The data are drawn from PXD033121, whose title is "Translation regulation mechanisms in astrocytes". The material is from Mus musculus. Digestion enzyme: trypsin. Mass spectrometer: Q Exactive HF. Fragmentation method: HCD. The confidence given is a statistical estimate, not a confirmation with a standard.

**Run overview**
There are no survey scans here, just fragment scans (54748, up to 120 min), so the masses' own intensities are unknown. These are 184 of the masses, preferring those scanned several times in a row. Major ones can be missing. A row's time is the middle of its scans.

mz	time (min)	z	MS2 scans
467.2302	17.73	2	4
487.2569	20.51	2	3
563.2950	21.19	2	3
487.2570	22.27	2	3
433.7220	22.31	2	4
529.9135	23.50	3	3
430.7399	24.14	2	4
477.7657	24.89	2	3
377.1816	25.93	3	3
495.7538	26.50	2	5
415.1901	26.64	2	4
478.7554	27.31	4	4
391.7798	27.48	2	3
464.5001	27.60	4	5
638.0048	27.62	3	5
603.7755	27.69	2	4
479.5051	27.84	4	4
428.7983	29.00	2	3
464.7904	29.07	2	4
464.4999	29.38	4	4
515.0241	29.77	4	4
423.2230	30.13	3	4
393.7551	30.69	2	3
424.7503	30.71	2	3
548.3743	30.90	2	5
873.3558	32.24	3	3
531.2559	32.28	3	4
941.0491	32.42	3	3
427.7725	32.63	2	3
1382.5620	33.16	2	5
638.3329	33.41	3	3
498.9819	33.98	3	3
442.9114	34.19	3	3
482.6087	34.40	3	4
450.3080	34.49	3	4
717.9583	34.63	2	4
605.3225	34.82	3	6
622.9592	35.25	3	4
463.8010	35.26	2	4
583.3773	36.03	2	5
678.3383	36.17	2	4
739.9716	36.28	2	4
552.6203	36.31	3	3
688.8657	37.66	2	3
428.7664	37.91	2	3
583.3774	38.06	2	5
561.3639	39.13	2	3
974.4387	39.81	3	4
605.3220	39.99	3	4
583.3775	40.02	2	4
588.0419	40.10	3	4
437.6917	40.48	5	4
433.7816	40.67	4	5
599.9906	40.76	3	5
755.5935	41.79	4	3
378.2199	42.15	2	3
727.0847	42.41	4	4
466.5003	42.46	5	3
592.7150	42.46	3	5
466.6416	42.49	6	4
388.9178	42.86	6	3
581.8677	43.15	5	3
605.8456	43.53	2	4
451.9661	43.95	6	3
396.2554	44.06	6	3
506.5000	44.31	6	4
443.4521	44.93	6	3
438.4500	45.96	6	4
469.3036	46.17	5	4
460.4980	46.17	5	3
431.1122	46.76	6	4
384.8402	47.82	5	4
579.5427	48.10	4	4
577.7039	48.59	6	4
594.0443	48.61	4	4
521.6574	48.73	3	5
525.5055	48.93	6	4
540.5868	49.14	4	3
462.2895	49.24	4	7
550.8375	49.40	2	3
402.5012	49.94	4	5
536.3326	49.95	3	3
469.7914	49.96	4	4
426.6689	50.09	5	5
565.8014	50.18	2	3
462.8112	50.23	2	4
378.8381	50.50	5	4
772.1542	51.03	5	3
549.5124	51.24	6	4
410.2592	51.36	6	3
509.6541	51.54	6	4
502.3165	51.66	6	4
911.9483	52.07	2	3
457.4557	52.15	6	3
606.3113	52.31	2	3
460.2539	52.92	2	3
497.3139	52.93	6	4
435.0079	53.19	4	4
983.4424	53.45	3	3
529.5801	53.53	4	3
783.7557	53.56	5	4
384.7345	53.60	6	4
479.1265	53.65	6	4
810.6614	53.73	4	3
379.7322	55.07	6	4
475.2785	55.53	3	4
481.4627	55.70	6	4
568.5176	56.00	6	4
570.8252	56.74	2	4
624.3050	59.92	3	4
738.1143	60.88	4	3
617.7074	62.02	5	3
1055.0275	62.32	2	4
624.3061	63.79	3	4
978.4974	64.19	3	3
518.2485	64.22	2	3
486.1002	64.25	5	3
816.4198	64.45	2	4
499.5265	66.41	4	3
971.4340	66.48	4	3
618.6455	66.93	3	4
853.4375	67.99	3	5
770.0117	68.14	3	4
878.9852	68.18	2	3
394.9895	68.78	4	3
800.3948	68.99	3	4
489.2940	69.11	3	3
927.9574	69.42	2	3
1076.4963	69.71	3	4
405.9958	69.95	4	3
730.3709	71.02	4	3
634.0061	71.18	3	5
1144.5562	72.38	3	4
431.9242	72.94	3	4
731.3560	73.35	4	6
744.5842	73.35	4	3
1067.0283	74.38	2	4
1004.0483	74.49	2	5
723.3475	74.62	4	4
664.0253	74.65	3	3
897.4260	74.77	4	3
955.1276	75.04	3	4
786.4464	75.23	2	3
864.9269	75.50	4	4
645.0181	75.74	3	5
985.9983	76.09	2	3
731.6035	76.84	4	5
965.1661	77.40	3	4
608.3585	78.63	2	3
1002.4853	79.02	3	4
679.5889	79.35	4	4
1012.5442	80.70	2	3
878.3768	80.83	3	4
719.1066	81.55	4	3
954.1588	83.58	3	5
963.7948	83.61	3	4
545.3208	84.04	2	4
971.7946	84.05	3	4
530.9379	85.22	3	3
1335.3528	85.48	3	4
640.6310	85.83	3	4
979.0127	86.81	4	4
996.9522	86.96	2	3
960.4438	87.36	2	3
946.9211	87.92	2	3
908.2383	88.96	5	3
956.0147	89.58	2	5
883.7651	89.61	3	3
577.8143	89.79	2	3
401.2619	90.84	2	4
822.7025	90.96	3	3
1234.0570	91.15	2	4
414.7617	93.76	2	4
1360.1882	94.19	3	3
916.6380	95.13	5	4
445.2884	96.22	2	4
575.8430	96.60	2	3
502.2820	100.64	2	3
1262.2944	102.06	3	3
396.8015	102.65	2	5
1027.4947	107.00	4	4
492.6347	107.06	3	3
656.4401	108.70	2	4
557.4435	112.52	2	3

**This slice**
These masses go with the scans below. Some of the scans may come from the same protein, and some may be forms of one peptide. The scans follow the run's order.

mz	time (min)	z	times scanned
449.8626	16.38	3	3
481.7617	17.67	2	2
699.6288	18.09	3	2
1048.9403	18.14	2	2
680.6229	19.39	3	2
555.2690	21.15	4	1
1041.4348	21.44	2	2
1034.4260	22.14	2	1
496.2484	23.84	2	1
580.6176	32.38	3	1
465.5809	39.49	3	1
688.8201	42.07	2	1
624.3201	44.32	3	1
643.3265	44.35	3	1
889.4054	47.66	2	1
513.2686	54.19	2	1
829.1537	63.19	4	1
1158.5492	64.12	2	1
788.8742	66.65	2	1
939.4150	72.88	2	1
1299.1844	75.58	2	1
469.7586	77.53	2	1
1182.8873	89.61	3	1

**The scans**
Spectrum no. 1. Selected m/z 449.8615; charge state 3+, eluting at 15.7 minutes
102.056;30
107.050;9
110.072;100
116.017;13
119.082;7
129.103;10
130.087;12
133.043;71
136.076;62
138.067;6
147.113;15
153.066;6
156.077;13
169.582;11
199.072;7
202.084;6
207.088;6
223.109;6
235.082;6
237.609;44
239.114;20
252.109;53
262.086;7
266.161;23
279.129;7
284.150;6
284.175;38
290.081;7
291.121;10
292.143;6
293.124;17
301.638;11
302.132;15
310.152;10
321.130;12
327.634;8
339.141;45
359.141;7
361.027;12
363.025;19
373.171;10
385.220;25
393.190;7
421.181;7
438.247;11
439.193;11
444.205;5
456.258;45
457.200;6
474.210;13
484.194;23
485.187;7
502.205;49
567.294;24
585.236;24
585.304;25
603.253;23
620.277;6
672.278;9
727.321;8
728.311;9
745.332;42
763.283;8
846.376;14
Best candidate: HNSYTC[Carbamidomethyl]EATHK - 0.99
Source protein: Igk protein (Igk, I6L978)
Explained peaks: immonium H = 110.072; immonium C(cam) = 133.043; immonium Y = 136.076; b2 = 252.109; b4 = 502.205; b3 = 339.141; y4 = 456.258; y6 = 745.332; y2 = 284.175; immonium E = 102.056; y5 = 585.304; y3 = 385.220; y5-H2O = 567.294; b5 = 603.253; y2-H2O = 266.161; b4-H2O = 484.194; int(TH) = 239.114; b5-H2O^2+ = 293.124; y1 = 147.113; b5^2+ = 302.132; y7 = 846.376; a4 = 474.210; y1-NH3 = 130.087; b3-H2O = 321.130; y4-H2O = 438.247; int(EATH) = 439.193; y6^2+ = 373.171; int(ATH) = 310.152; y1-H2O = 129.103; y6-NH3 = 728.311; y6-H2O = 727.321; b6 = 763.283; int(C[Carbamidomethyl]E) = 290.081; int(TC[Carbamidomethyl]) = 262.086; int(NS) = 202.084; int(ATH-H2O) = 292.143; b2-NH3 = 235.082; y5-H2O^2+ = 284.150

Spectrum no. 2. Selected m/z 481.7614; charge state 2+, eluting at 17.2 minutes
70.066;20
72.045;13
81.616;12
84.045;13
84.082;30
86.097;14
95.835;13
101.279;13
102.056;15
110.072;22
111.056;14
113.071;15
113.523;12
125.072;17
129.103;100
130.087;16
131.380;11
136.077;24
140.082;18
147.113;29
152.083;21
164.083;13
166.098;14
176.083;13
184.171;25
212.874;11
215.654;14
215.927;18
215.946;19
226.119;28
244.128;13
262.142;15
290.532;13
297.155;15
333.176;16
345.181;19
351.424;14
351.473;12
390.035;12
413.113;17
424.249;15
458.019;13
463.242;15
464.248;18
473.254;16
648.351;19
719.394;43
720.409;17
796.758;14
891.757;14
Best candidate: DKATLTADK - 0.98
Source protein: Anti-dectin-1 15E2 heavy chain (A0A097PUH2)
Explained peaks: y1-H2O = 129.103; y7 = 719.394; immonium K-NH3 = 84.082; y1 = 147.113; b2-H2O = 226.119; y6 = 648.351; parent-NH3^2+ = 473.254; y1-NH3 = 130.087; y3 = 333.176; b3-H2O = 297.155; y8^2+ = 424.249; y2 = 262.142; immonium L/I = 86.097; b2 = 244.128

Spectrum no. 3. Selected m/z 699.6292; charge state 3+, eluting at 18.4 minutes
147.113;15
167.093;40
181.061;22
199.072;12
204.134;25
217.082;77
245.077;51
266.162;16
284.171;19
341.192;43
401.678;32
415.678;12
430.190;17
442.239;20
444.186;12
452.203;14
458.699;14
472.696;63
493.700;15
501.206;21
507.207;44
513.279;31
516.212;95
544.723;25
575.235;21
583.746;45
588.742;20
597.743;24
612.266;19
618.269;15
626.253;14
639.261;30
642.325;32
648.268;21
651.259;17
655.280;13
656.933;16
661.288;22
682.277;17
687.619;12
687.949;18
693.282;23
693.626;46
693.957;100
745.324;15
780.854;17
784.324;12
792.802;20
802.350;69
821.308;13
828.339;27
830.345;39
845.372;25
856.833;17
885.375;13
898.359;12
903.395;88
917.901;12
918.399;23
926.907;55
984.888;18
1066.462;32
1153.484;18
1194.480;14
Best candidate: DEYERHNSYTC[Carbamidomethyl]EATH[Carbamidomethyl]K - 0.55; DEYERHNSYTC[Carbamidomethyl]EATHK[Carbamidomethyl] - 0.15; another sequence or form - 0.30
The fragments leave the site open.
Source protein: Igk protein (Igk, I6L978), if the peptide is right
Explained peaks under the best match: parent-NH3^3+ = 693.957; b8^2+ = 516.212; y7 = 903.395; a2 = 217.082; y6 = 802.350; b7^2+ = 472.696; y14^2+ = 926.907; b2 = 245.077; parent-H2O^3+ = 693.626; b8-H2O^2+ = 507.207; y2 = 341.192; b6 = 830.345; y6^2+ = 401.678; y8 = 1066.462; y5 = 642.325; y4 = 513.279; b10-H2O^2+ = 639.261; y13^2+ = 845.372; b9^2+ = 597.743; b5 = 693.282; y14-NH3^2+ = 918.399; y15^3+ = 661.288; b10^2+ = 648.268; b12^2+ = 792.802; b9-H2O^2+ = 588.742; y3 = 442.239; y9 = 1153.484; y12^2+ = 780.854; y1 = 147.113; y14^3+ = 618.269; y7^2+ = 452.203; b9 = 1194.480; y7-H2O = 885.375; y14-H2O^2+ = 917.901; b6^2+ = 415.678

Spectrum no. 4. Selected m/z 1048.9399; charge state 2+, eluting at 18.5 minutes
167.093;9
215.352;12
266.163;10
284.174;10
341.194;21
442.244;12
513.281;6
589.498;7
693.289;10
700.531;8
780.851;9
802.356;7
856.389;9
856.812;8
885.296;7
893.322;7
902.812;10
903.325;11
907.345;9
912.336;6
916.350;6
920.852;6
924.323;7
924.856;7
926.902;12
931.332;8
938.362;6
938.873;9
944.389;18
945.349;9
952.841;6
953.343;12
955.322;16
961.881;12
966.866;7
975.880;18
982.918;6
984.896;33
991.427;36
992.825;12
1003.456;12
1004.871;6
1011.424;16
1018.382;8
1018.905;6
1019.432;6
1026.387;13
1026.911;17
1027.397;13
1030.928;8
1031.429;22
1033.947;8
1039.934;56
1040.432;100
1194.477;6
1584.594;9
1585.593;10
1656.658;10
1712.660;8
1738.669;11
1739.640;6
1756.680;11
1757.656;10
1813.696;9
Best candidate: DEYERHNSYTC[Carbamidomethyl]EATH[Carbamidomethyl]K - 0.70; another sequence or form - 0.30
Source protein: Igk protein (Igk, I6L978), if the peptide is right
Explained peaks: parent-NH3^2+ = 1040.432; parent-H2O^2+ = 1039.934; y15^2+ = 991.427; b8 = 1031.429; y2 = 341.194; b7 = 944.389; b15^2+ = 975.880; y14^2+ = 926.902; y3 = 442.244; b14 = 1756.680; b14-H2O = 1738.669; b5 = 693.289; b12 isotope = 1585.593; b12 = 1584.594; y12^2+ = 780.851; y6 = 802.356; b15-H2O^2+ = 966.866; b9 = 1194.477; y4 = 513.281; y15-NH3^2+ = 982.918; b14-NH3 = 1739.640

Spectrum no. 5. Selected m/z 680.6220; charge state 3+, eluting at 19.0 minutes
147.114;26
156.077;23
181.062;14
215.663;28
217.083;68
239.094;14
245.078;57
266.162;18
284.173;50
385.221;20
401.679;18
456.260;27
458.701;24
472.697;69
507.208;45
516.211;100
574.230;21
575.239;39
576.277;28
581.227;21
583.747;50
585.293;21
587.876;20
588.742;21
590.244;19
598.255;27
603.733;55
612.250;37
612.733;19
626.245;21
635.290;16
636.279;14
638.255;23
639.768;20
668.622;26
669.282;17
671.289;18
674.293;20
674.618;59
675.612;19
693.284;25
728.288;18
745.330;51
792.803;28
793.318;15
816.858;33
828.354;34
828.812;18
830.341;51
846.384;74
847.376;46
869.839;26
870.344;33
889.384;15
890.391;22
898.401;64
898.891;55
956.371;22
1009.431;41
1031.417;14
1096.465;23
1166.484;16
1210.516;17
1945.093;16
Compared with scan 1, the neutral mass is about 692.28 Da heavier. Recurring here: scan 1's y1, y2, y3, y4, y5, y6 and y7. Shifted by that mass: scan 1's b3 to 1031.417 (b8 here).
Best candidate: DEYERHNSYTC[Carbamidomethyl]EATHK - 0.99
Source protein: Igk protein (Igk, I6L978)
Explained peaks: b8^2+ = 516.211; y7 = 846.384; b7^2+ = 472.697; a2 = 217.083; y14^2+ = 898.401; parent-H2O^3+ = 674.618; b2 = 245.078; y6 = 745.330; b6 = 830.341; y2 = 284.173; b8-H2O^2+ = 507.208; y8 = 1009.431; y7-H2O = 828.354; b14-NH3^2+ = 870.344; y13^2+ = 816.858; b12^2+ = 792.803; y4 = 456.260; b14-H2O^2+ = 869.839; y1 = 147.114; b5 = 693.284; y9 = 1096.465; y5 = 585.293; b9-H2O^2+ = 588.742; y3 = 385.221; y11^2+ = 674.293; b11^2+ = 728.288; y2-H2O = 266.162; y10 = 1210.516; y14-H2O^2+ = 889.384; b8 = 1031.417

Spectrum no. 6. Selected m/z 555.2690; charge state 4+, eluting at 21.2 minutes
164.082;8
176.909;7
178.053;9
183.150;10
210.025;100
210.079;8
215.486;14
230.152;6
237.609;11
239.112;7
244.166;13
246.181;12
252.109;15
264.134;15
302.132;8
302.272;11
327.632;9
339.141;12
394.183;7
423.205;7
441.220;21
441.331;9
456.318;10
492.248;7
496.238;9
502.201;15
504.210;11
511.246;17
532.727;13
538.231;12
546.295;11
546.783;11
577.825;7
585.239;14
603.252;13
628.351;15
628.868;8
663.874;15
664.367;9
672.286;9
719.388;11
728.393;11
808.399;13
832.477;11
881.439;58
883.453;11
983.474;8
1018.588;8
Best candidate: HNSYTC[Carbamidomethyl]EATH[Carbamidomethyl]KTSTSPIVK - 0.45; HNSYTC[Carbamidomethyl]EATHK[Carbamidomethyl]TSTSPIVK - 0.30; another sequence or form - 0.25
The fragments leave the site open.
Source protein: Igk protein (Igk, I6L978), if the peptide is right
Explained peaks under the best match: y12^2+ = 663.874; b4 = 502.201; y11^2+ = 628.351; b2 = 252.109; b5-H2O = 585.239; b5 = 603.252; b3 = 339.141; y2 = 246.181; y13-H2O^2+ = 719.388; y13^2+ = 728.393; y8 = 832.477; y4 = 456.318; b5^2+ = 302.132; y10^2+ = 577.825

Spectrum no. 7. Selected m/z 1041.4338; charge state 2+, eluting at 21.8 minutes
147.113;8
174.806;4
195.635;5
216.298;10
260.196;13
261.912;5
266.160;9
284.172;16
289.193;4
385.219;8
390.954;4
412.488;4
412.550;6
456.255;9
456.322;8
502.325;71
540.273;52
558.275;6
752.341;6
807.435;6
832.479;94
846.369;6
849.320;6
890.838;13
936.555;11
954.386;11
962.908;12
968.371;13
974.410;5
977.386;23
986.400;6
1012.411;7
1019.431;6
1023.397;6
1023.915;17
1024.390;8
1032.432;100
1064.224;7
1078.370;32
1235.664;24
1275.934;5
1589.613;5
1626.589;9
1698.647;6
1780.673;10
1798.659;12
Against scan 5, this peptide measures about 42.01 Da heavier. The peaks in common include scan 5's y1, y2, y3, y4 and y7.
Best candidate: [Acetyl]-DEYERHNSYTC[Carbamidomethyl]EATHK - 0.85; another sequence or form - 0.15
Source protein: Igk protein (Igk, I6L978)
Explained peaks: parent-H2O^2+ = 1032.432; y2 = 284.172; b14-H2O^2+ = 890.838; b15^2+ = 968.371; y15^2+ = 962.908; y15-NH3^2+ = 954.386; b14-H2O = 1780.673; y2-H2O = 266.160; b12 = 1626.589; y4 = 456.255; y3 = 385.219; y1 = 147.113; b7 = 986.400; b13^2+ = 849.320; y12^2+ = 752.341; y7 = 846.369

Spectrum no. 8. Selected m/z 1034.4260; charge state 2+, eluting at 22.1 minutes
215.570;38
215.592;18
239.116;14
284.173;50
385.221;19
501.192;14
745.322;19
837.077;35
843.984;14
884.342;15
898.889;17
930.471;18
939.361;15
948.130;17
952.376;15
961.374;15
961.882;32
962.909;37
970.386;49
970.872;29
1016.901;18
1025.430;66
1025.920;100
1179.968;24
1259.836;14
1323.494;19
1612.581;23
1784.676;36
Best candidate: [Formyl]-DEYERHNSYTC[Carbamidomethyl]EATHK - 0.40; another sequence or form - 0.60
Source protein: Igk protein (Igk, I6L978), if the peptide is right
Explained peaks: parent-NH3^2+ = 1025.920; parent-H2O^2+ = 1025.430; y2 = 284.173; y15^2+ = 962.909; b14 = 1784.676; b15^2+ isotope = 961.882; b12 = 1612.581; y3 = 385.221; y6 = 745.322; b14-NH3^2+ = 884.342; b15^2+ = 961.374; b15-H2O^2+ = 952.376

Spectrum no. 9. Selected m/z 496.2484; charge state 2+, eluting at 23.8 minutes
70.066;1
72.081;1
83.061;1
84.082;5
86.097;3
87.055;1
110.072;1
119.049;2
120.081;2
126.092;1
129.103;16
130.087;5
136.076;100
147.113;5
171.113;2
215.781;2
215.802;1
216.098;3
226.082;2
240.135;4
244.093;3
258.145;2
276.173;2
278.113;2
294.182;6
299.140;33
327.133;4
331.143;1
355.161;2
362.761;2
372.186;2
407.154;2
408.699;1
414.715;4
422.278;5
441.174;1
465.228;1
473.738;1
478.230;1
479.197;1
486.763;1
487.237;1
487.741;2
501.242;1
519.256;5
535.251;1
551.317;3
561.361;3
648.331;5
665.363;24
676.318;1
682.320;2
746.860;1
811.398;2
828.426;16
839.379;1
Best candidate: YYNEKFK - 0.99
Source protein: MAb 31C6 heavy chain (HC, A0A0B6VMB2)
Explained peaks: immonium Y = 136.076; a2 = 299.140; y5 = 665.363; y1-H2O = 129.103; y6 = 828.426; y2 = 294.182; immonium K-NH3 = 84.082; y1 = 147.113; int(NEKF) = 519.256; y5-NH3 = 648.331; y3 = 422.278; y1-NH3 = 130.087; b2 = 327.133; y6^2+ = 414.715; int(EK-H2O) = 240.135; int(NE-CO) = 216.098; int(NE) = 244.093; y4 = 551.317; parent-NH3^2+ = 487.741; immonium F = 120.081; int(NEK) = 372.186; int(EK) = 258.145; int(YNE) = 407.154; int(YN) = 278.113; y6-NH3 = 811.398; y2-H2O = 276.173; int(NE-H2O) = 226.082; immonium N = 87.055; int(YNEK) = 535.251; b3 = 441.174; parent-H2O^2+ = 487.237

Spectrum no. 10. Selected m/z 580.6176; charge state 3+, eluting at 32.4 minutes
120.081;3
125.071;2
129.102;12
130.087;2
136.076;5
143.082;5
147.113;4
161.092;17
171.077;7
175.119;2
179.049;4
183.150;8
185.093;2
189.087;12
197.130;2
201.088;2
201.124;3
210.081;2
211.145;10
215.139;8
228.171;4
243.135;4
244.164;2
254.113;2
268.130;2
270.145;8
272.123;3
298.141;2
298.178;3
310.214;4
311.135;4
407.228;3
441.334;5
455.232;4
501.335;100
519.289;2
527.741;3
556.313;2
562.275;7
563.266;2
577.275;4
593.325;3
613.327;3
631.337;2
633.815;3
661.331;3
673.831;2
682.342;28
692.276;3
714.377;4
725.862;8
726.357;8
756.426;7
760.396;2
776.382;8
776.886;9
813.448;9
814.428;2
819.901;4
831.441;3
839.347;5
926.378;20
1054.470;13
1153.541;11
Best candidate: TSTSPIVKSFNRNEC[Carbamidomethyl] - 0.99
Source protein: Igk protein (Igk, I6L978)
Explained peaks: y11^2+ = 682.342; y7 = 926.378; a2 = 161.092; y8 = 1054.470; b2 = 189.087; y9 = 1153.541; y13^2+ isotope = 776.886; y13^2+ = 776.382; y12^2+ = 725.862; y12^2+ isotope = 726.357; b2-H2O = 171.077; y6 = 839.347; y14^2+ = 819.901; y9^2+ = 577.275; y1 = 179.049; int(PIV) = 310.214; y10^2+ = 633.815; immonium F = 120.081; y8^2+ = 527.741; y5 = 692.276; int(SPI) = 298.178; b3-H2O = 272.123; y11-NH3^2+ = 673.831

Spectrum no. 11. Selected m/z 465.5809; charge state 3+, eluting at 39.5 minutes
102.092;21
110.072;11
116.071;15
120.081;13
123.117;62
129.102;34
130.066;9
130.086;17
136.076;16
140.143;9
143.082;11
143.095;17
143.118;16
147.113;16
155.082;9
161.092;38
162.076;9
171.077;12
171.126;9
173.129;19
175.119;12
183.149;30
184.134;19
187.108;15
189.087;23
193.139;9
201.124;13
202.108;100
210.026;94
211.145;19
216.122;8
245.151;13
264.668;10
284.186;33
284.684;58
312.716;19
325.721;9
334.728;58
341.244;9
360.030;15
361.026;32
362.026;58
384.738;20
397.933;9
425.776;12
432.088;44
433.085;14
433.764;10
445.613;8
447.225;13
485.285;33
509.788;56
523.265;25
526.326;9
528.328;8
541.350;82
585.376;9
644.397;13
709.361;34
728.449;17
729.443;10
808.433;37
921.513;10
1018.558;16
Compared with scan 10, the neutral mass is about 345.11 Da lighter. The peaks in common include scan 10's b2. Shifted by that mass, divided by the ion's charge: that scan's y8 to 709.361 (y5 here), y9 to 808.433 (y6 here), y11^2+ to 509.788 (y8^2+ here).
Best candidate: TSTSPIVK[Carboxymethyl]SFNR - 0.75; another sequence or form - 0.25
Source protein: Igk protein (Igk, I6L978), if the peptide is right
Explained peaks: y8^2+ = 509.788; a2 = 161.092; y6 = 808.433; y5 = 709.361; y4 = 523.265; b2 = 189.087; y8 = 1018.558; immonium F = 120.081; b2-H2O = 171.077; y1 = 175.119; y7 = 921.513

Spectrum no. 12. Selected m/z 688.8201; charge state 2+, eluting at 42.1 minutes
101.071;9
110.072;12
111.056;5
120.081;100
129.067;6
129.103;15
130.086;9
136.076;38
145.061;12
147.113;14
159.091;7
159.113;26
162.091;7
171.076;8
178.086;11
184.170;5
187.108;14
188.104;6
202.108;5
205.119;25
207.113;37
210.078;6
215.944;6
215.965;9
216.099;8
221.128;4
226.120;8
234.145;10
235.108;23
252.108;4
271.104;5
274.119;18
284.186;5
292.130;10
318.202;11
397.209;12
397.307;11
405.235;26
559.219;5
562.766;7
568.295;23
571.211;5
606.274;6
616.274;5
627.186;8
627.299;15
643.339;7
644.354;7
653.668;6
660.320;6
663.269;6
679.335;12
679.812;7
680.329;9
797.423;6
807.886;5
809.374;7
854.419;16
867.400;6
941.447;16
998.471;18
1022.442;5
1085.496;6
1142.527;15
Best candidate: FSGSGSGNSYSLTI - 0.40; another sequence or form - 0.60
Source protein: Immunoglobulin kappa variable 4-63 (Igkv4-63, A0A0G2JFU6), if the peptide is right
Explained peaks: immonium F = 120.081; immonium Y = 136.076; a2 = 207.113; b2 = 235.108; b3-H2O = 274.119; y10 = 998.471; y8 = 854.419; y9 = 941.447; y12 = 1142.527; b3 = 292.130; parent-H2O^2+ = 679.812; y11 = 1085.496

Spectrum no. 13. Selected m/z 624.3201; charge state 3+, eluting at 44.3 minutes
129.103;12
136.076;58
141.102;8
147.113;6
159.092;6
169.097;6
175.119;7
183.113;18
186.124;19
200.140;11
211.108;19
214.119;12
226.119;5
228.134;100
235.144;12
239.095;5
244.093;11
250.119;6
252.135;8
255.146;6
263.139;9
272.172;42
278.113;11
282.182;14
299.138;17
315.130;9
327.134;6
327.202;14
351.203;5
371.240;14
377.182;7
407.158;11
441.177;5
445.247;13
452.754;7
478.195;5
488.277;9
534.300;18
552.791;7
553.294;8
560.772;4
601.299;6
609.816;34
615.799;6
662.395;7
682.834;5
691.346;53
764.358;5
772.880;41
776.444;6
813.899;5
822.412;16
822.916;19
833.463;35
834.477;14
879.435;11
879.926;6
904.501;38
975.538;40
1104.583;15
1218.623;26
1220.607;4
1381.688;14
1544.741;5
Best candidate: INVYYNEAAGNKYVPR - 0.99
Source protein: Tubulin beta-2A chain (Tubb2a, Q7TMM9)
Explained peaks: b2 = 228.134; immonium Y = 136.076; y12^2+ = 691.346; y2 = 272.172; y13^2+ = 772.880; y9 = 975.538; y8 = 904.501; y7 = 833.463; y11^2+ = 609.816; y11 = 1218.623; y3^2+ = 186.124; y14^2+ isotope = 822.916; b2-NH3 = 211.108; y4 = 534.300; int(YY-CO) = 299.138; y14^2+ = 822.412; y10 = 1104.583; y12 = 1381.688; b3 = 327.202; y3 = 371.240; int(VY-CO) = 235.144; int(NV) = 214.119; y15^2+ = 879.435; a2 = 200.140; int(YNE) = 407.158; int(YN) = 278.113; int(NE) = 244.093; y9^2+ = 488.277; int(VY) = 263.139; int(NEA) = 315.130; y10^2+ isotope = 553.294; y10^2+ = 552.791; y5 = 662.395; int(NVY) = 377.182; y8^2+ = 452.754; y1 = 175.119; y2-NH3 = 255.146; int(YN-CO) = 250.119; y11-NH3^2+ = 601.299; int(YY) = 327.134; y6 = 776.444; int(YYN) = 441.177; y13-NH3^2+ = 764.358; y14-NH3^2+ = 813.899; y13 = 1544.741; int(YNEA) = 478.195; y12-NH3^2+ = 682.834

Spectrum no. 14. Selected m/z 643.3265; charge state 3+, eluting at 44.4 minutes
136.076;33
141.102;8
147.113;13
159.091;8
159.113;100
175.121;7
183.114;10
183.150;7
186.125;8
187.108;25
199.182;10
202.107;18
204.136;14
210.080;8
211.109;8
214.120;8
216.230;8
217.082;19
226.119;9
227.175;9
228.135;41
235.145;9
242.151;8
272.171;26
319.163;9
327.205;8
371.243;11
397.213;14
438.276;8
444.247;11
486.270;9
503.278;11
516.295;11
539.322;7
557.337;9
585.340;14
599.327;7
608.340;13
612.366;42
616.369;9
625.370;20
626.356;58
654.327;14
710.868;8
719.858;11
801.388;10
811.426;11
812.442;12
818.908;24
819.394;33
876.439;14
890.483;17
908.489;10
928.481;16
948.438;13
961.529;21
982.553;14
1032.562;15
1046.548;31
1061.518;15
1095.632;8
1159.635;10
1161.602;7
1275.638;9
Against scan 13, this peptide measures about 57.02 Da heavier. Shared peaks include scan 13's b2, b3, y1, y2, y3 and y3^2+. Moved by the same mass: that scan's y7 to 890.483, y8 to 961.529, y9 to 1032.562, y10 to 1161.602, y11 to 1275.638.
Best candidate: INVYYNEAAGNK[Carbamidomethyl]YVPR - 0.70; another sequence or form - 0.30
Source protein: Tubulin beta-2A chain (Tubb2a, Q7TMM9), if the peptide is right
Explained peaks: b2 = 228.135; immonium Y = 136.076; y2 = 272.171; y8 = 961.529; y7 = 890.483; y9 = 1032.562; y12^2+ = 719.858; y3 = 371.243; y4-H2O = 516.295; y13^2+ = 801.388; y11 = 1275.638; b2-NH3 = 211.109; b3 = 327.205; y3^2+ = 186.125; y1 = 175.121; y10 = 1161.602

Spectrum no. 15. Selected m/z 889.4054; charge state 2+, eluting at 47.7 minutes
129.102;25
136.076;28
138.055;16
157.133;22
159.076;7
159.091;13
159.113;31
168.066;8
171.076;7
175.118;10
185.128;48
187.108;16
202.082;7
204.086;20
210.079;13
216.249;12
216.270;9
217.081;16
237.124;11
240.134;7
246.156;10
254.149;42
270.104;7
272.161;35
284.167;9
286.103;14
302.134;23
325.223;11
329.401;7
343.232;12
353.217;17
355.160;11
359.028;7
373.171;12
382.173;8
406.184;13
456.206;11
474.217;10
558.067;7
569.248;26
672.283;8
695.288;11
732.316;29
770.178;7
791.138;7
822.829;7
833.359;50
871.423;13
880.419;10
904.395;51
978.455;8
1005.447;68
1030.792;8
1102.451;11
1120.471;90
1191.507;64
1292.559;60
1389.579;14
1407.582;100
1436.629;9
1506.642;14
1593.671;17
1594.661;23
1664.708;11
Best candidate: IASVDTADTATYYC[Carbamidomethyl]AR - 0.99
Source protein: Fab4201 heavy chain (A0A0M3KL48)
Explained peaks: y12 = 1407.582; y9 = 1120.471; y8 = 1005.447; y10 = 1191.507; y11 = 1292.559; y7 = 904.395; y6 = 833.359; b2 = 185.128; b3-H2O = 254.149; b3 = 272.161; int(SV-CO) = 159.113; y5 = 732.316; immonium Y = 136.076; y4 = 569.248; y14 isotope = 1594.661; int(SVD) = 302.134; a2 = 157.133; y14 = 1593.671; b4-H2O = 353.217; int(DT) = 217.081; int(SV) = 187.108; y12-H2O = 1389.579; y13 = 1506.642; y3 = 406.184; int(ASVD) = 373.171; y9-H2O = 1102.451; y15 = 1664.708; y12-H2O^2+ = 695.288; y2 = 246.156; y1 = 175.118; int(AS) = 159.076

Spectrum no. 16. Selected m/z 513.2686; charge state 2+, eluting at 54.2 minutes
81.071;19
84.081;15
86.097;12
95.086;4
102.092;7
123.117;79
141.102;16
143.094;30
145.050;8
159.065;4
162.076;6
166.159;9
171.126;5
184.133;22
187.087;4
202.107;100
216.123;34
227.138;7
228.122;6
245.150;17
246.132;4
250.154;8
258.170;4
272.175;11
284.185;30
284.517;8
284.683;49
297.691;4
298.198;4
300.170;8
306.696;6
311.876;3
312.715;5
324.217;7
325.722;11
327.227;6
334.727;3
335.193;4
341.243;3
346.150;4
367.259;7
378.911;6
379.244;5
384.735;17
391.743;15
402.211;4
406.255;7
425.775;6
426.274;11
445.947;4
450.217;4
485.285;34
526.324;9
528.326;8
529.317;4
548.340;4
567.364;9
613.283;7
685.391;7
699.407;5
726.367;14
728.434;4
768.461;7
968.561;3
Best candidate: IWIYDTSK - 0.45; LWIYDTSK - 0.45
I/L variants: identical fragment masses.
Source protein: Immunoglobulin kappa variable 4-63 (Igkv4-63, A0A0G2JFU6)
Explained peaks under the best match: immonium K-NH3 = 84.081; y6 = 726.367; immonium L/I = 86.097; a2 = 272.175; b2 = 300.170; y5 = 613.283; y3 = 335.193; y4 = 450.217

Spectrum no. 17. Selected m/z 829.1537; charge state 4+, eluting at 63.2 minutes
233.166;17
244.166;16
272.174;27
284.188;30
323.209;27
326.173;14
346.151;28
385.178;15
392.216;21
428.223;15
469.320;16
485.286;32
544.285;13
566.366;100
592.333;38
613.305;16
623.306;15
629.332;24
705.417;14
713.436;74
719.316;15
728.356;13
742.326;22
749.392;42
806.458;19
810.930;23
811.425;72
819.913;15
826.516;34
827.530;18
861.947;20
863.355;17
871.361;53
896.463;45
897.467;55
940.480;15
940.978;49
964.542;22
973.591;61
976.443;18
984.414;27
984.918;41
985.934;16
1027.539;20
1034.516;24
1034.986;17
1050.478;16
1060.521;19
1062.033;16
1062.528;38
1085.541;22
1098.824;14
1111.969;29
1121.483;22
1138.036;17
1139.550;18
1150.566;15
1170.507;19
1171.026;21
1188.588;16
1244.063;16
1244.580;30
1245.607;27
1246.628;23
Best candidate: ESKYGPPC[Carbamidomethyl]PPC[Carbamidomethyl]PAPEFEGGPSVFLFPPKPK - 0.60; another sequence or form - 0.40
Source protein: Anti-dectin-1 15E2 heavy chain (A0A097PUH2), if the peptide is right
Explained peaks: y5 = 566.366; y6 = 713.436; y8 = 973.591; y7 = 826.516; int(PPK) = 323.209; b21^2+ = 1121.483; b22^2+ = 1171.026; y4 = 469.320; y2 = 244.166

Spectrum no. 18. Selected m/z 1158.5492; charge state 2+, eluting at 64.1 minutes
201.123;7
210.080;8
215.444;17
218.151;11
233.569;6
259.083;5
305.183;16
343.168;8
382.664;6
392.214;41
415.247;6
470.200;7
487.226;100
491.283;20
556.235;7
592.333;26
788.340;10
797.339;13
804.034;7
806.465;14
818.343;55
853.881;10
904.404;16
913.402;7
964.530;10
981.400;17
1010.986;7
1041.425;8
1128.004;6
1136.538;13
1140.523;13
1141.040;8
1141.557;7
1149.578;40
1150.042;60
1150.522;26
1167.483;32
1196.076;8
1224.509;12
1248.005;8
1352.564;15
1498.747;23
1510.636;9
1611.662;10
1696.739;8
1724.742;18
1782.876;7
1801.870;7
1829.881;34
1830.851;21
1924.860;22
Best candidate: SSHWYFDVWGTGTTVTVSSAK - 0.45; another sequence or form - 0.55
Source protein: a variant or close relative of MAb 31C6 heavy chain (HC, A0A0B6VMB2), if the peptide is right
Explained peaks: parent-NH3^2+ = 1150.042; y4 = 392.214; y6 = 592.333; b17 = 1924.860; y5 = 491.283; b15 = 1724.742; y3 = 305.183; b16-H2O^2+ = 904.404; y2 = 218.151; b15-H2O^2+ = 853.881; b16^2+ = 913.402; y2-NH3 = 201.123; y17-NH3 = 1801.870

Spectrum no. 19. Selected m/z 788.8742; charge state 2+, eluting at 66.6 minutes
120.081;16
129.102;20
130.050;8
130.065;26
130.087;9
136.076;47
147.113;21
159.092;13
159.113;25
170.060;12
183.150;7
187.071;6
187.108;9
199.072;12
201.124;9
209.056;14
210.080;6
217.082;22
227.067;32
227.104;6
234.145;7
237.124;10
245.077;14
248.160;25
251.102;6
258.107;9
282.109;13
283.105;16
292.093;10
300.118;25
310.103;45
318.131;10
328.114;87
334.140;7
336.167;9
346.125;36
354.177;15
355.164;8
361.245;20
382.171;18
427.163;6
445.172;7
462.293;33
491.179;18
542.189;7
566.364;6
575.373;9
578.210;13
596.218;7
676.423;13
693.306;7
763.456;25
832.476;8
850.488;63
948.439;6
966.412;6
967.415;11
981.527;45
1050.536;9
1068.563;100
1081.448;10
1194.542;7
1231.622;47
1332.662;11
Best candidate: [Acetyl]-DSTYSMSSTLTLTK - 0.90
Source protein: Igk protein (Igk, I6L978)
Explained peaks: y10 = 1068.563; b3-H2O = 328.114; y8 = 850.488; immonium Y = 136.076; y11 = 1231.622; y9 = 981.527; b3 = 346.125; y4 = 462.293; b2-H2O = 227.067; y7 = 763.456; y2 = 248.160; a2 = 217.082; y1 = 147.113; y3 = 361.245; y1-H2O = 129.102; b4-H2O = 491.179; b2 = 245.077; b5-H2O = 578.210; y6 = 676.423; y12 = 1332.662; a3 = 318.131; y1-NH3 = 130.087; y5 = 575.373; y8-H2O = 832.476; a1 = 130.050; b5 = 596.218; int(YS) = 251.102

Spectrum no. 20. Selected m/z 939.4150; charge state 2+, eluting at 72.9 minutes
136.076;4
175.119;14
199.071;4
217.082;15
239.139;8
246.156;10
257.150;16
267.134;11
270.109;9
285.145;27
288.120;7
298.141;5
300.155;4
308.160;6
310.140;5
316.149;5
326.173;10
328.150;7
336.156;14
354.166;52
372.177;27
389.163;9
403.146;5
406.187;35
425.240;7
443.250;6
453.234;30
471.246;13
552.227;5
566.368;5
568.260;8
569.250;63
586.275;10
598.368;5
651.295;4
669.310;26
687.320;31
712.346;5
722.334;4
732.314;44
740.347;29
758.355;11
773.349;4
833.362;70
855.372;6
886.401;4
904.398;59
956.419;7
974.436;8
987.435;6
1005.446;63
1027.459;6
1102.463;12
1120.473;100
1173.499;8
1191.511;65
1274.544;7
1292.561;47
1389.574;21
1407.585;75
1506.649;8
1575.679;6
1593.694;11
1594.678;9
Best candidate: LNSLQSDDTATYYC[Carbamidomethyl]AR - 0.90
Source protein: a variant or close relative of Fab4201 heavy chain (A0A0M3KL48)
Explained peaks: y9 = 1120.473; y6 = 833.362; y8 = 1005.446; y4 = 569.250; y7 = 904.398; b12-NH3 = 1292.561; y5 = 732.314; y3 = 406.187; int(DT) = 217.082; int(ATY) = 336.156; y1 = 175.119; y9-H2O = 1102.463; y2 = 246.156; int(DTA-H2O) = 270.109; y3-NH3 = 389.163; b9 = 974.436; int(DTA) = 288.120; y8-H2O = 987.435; y4-NH3 = 552.227; int(DDTA) = 403.146; b3-NH3 = 298.141; int(DT-H2O) = 199.071; immonium Y = 136.076

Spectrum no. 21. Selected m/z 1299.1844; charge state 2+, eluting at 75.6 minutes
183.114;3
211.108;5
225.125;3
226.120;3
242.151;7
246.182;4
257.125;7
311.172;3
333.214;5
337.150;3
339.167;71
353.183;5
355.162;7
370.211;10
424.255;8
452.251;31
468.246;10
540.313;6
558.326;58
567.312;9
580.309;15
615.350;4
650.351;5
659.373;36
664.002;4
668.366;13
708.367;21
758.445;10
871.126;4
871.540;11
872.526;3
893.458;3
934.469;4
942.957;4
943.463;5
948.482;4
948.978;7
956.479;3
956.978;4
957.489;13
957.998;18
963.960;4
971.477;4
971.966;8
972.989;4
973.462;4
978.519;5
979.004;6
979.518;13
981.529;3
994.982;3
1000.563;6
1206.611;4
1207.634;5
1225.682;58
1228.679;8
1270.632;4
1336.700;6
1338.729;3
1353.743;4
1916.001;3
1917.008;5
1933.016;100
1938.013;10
Best candidate: GTAGVQSQVQLQQSGTELARPGASVK - 0.40; another sequence or form - 0.60
Source protein: MAb 31C6 heavy chain (HC, A0A0B6VMB2), if the peptide is right
Explained peaks: y6 = 558.326; y6-H2O = 540.313; y3 = 333.214; y2 = 246.182; b10 = 956.479

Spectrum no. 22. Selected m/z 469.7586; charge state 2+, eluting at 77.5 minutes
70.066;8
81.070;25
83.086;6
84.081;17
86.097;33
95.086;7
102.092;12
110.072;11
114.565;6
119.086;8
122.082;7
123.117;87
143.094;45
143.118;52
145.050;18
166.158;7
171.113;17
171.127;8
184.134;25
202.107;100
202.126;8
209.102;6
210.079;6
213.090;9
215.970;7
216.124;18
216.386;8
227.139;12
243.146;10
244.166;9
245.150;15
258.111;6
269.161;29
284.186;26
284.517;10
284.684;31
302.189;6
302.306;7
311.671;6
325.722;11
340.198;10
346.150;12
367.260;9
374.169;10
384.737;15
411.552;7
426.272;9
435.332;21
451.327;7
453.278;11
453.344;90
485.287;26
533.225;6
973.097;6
Best candidate: GLEWLAHI - 0.60; another sequence or form - 0.40
Source protein: Fab4201 heavy chain (A0A0M3KL48), if the peptide is right
Explained peaks: a2 = 143.118; immonium L/I = 86.097; y2 = 269.161; b2 = 171.113; immonium H = 110.072; y4 = 453.278; y3 = 340.198

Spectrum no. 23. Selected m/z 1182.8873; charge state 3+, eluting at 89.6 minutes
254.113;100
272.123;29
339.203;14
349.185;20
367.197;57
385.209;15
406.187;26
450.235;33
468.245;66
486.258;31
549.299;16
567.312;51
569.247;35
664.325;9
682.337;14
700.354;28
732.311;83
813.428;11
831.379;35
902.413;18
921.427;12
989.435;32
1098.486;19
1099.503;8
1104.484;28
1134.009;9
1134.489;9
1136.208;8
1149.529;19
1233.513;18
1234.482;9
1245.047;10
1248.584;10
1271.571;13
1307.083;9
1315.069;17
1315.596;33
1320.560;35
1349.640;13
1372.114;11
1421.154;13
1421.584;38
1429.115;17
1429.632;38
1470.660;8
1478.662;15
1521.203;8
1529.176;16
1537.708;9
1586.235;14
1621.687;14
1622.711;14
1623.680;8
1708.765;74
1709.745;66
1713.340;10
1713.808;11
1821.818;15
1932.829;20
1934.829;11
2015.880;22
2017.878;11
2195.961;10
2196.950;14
Best candidate: DKATLTADKSSSTASMQLSSLTSEDSAVYYC[Carbamidomethyl]AR as its M+2 isotope - 0.90
Source protein: Anti-dectin-1 15E2 heavy chain (A0A097PUH2)
Explained peaks: y5 = 732.311; y15 = 1708.765; y12 = 1421.584; y11 = 1320.560; y4 = 569.247; y6 = 831.379; y8 = 989.435; y9 = 1104.484; y3 = 406.187; y17-NH3 = 1932.829; y7 = 902.413; y10 = 1233.513; y16 = 1821.818; y14 = 1621.687

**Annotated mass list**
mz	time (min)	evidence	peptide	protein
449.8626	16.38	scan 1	HNSYTC[Carbamidomethyl]EATHK	Igk
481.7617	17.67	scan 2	DKATLTADK	Anti-dectin-1 15E2 heavy chain (A0A097PUH2)
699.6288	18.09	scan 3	DEYERHNSYTC[Carbamidomethyl]EATH[Carbamidomethyl]K (uncertain)	Igk, if the peptide is right
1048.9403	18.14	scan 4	DEYERHNSYTC[Carbamidomethyl]EATH[Carbamidomethyl]K (uncertain)	Igk, if the peptide is right
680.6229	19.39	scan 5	DEYERHNSYTC[Carbamidomethyl]EATHK	Igk
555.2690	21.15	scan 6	HNSYTC[Carbamidomethyl]EATH[Carbamidomethyl]KTSTSPIVK (only a guess)	Igk, if the peptide is right
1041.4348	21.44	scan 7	[Acetyl]-DEYERHNSYTC[Carbamidomethyl]EATHK	Igk
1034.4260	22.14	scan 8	[Formyl]-DEYERHNSYTC[Carbamidomethyl]EATHK (only a guess)	Igk, if the peptide is right
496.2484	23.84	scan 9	YYNEKFK	MAb 31C6 heavy chain (A0A0B6VMB2)
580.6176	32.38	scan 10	TSTSPIVKSFNRNEC[Carbamidomethyl]	Igk
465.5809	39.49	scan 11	TSTSPIVK[Carboxymethyl]SFNR (uncertain)	Igk, if the peptide is right
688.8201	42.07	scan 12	FSGSGSGNSYSLTI (only a guess)	Igkv4-63, if the peptide is right
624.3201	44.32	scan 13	INVYYNEAAGNKYVPR	Tubb2a
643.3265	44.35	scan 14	INVYYNEAAGNK[Carbamidomethyl]YVPR (uncertain)	Tubb2a, if the peptide is right
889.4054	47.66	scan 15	IASVDTADTATYYC[Carbamidomethyl]AR	Fab4201 heavy chain (A0A0M3KL48)
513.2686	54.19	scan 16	IWIYDTSK (I or L uncertain)	Igkv4-63
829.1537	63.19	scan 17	ESKYGPPC[Carbamidomethyl]PPC[Carbamidomethyl]PAPEFEGGPSVFLFPPKPK (uncertain)	Anti-dectin-1 15E2 heavy chain (A0A097PUH2), if the peptide is right
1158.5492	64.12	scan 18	SSHWYFDVWGTGTTVTVSSAK (only a guess)	a variant or close relative of MAb 31C6 heavy chain (A0A0B6VMB2), if the peptide is right
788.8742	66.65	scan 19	[Acetyl]-DSTYSMSSTLTLTK	Igk
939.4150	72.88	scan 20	LNSLQSDDTATYYC[Carbamidomethyl]AR	a variant or close relative of Fab4201 heavy chain (A0A0M3KL48)
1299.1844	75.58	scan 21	GTAGVQSQVQLQQSGTELARPGASVK (only a guess)	MAb 31C6 heavy chain (A0A0B6VMB2), if the peptide is right
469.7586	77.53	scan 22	GLEWLAHI (uncertain)	Fab4201 heavy chain (A0A0M3KL48), if the peptide is right
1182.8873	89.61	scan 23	DKATLTADKSSSTASMQLSSLTSEDSAVYYC[Carbamidomethyl]AR as its M+2 isotope	Anti-dectin-1 15E2 heavy chain (A0A097PUH2)

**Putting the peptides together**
- Scans 1, 5, 7, 10 and 19: 4 peptides of Igk protein (Igk, I6L978). These scans cover residues 190-234 of its 234 residues. Scans 3, 4, 6, 8 and 11 may belong here too.
- Scans 2 and 23: 2 peptides of Anti-dectin-1 15E2 heavy chain (A0A097PUH2). These scans cover residues 85-117 of its 469 residues. Scan 17 may belong here too.
- Scans 15 and 20: 2 peptides of Fab4201 heavy chain (A0A0M3KL48) or of its close relatives. Scan 22 may belong here too.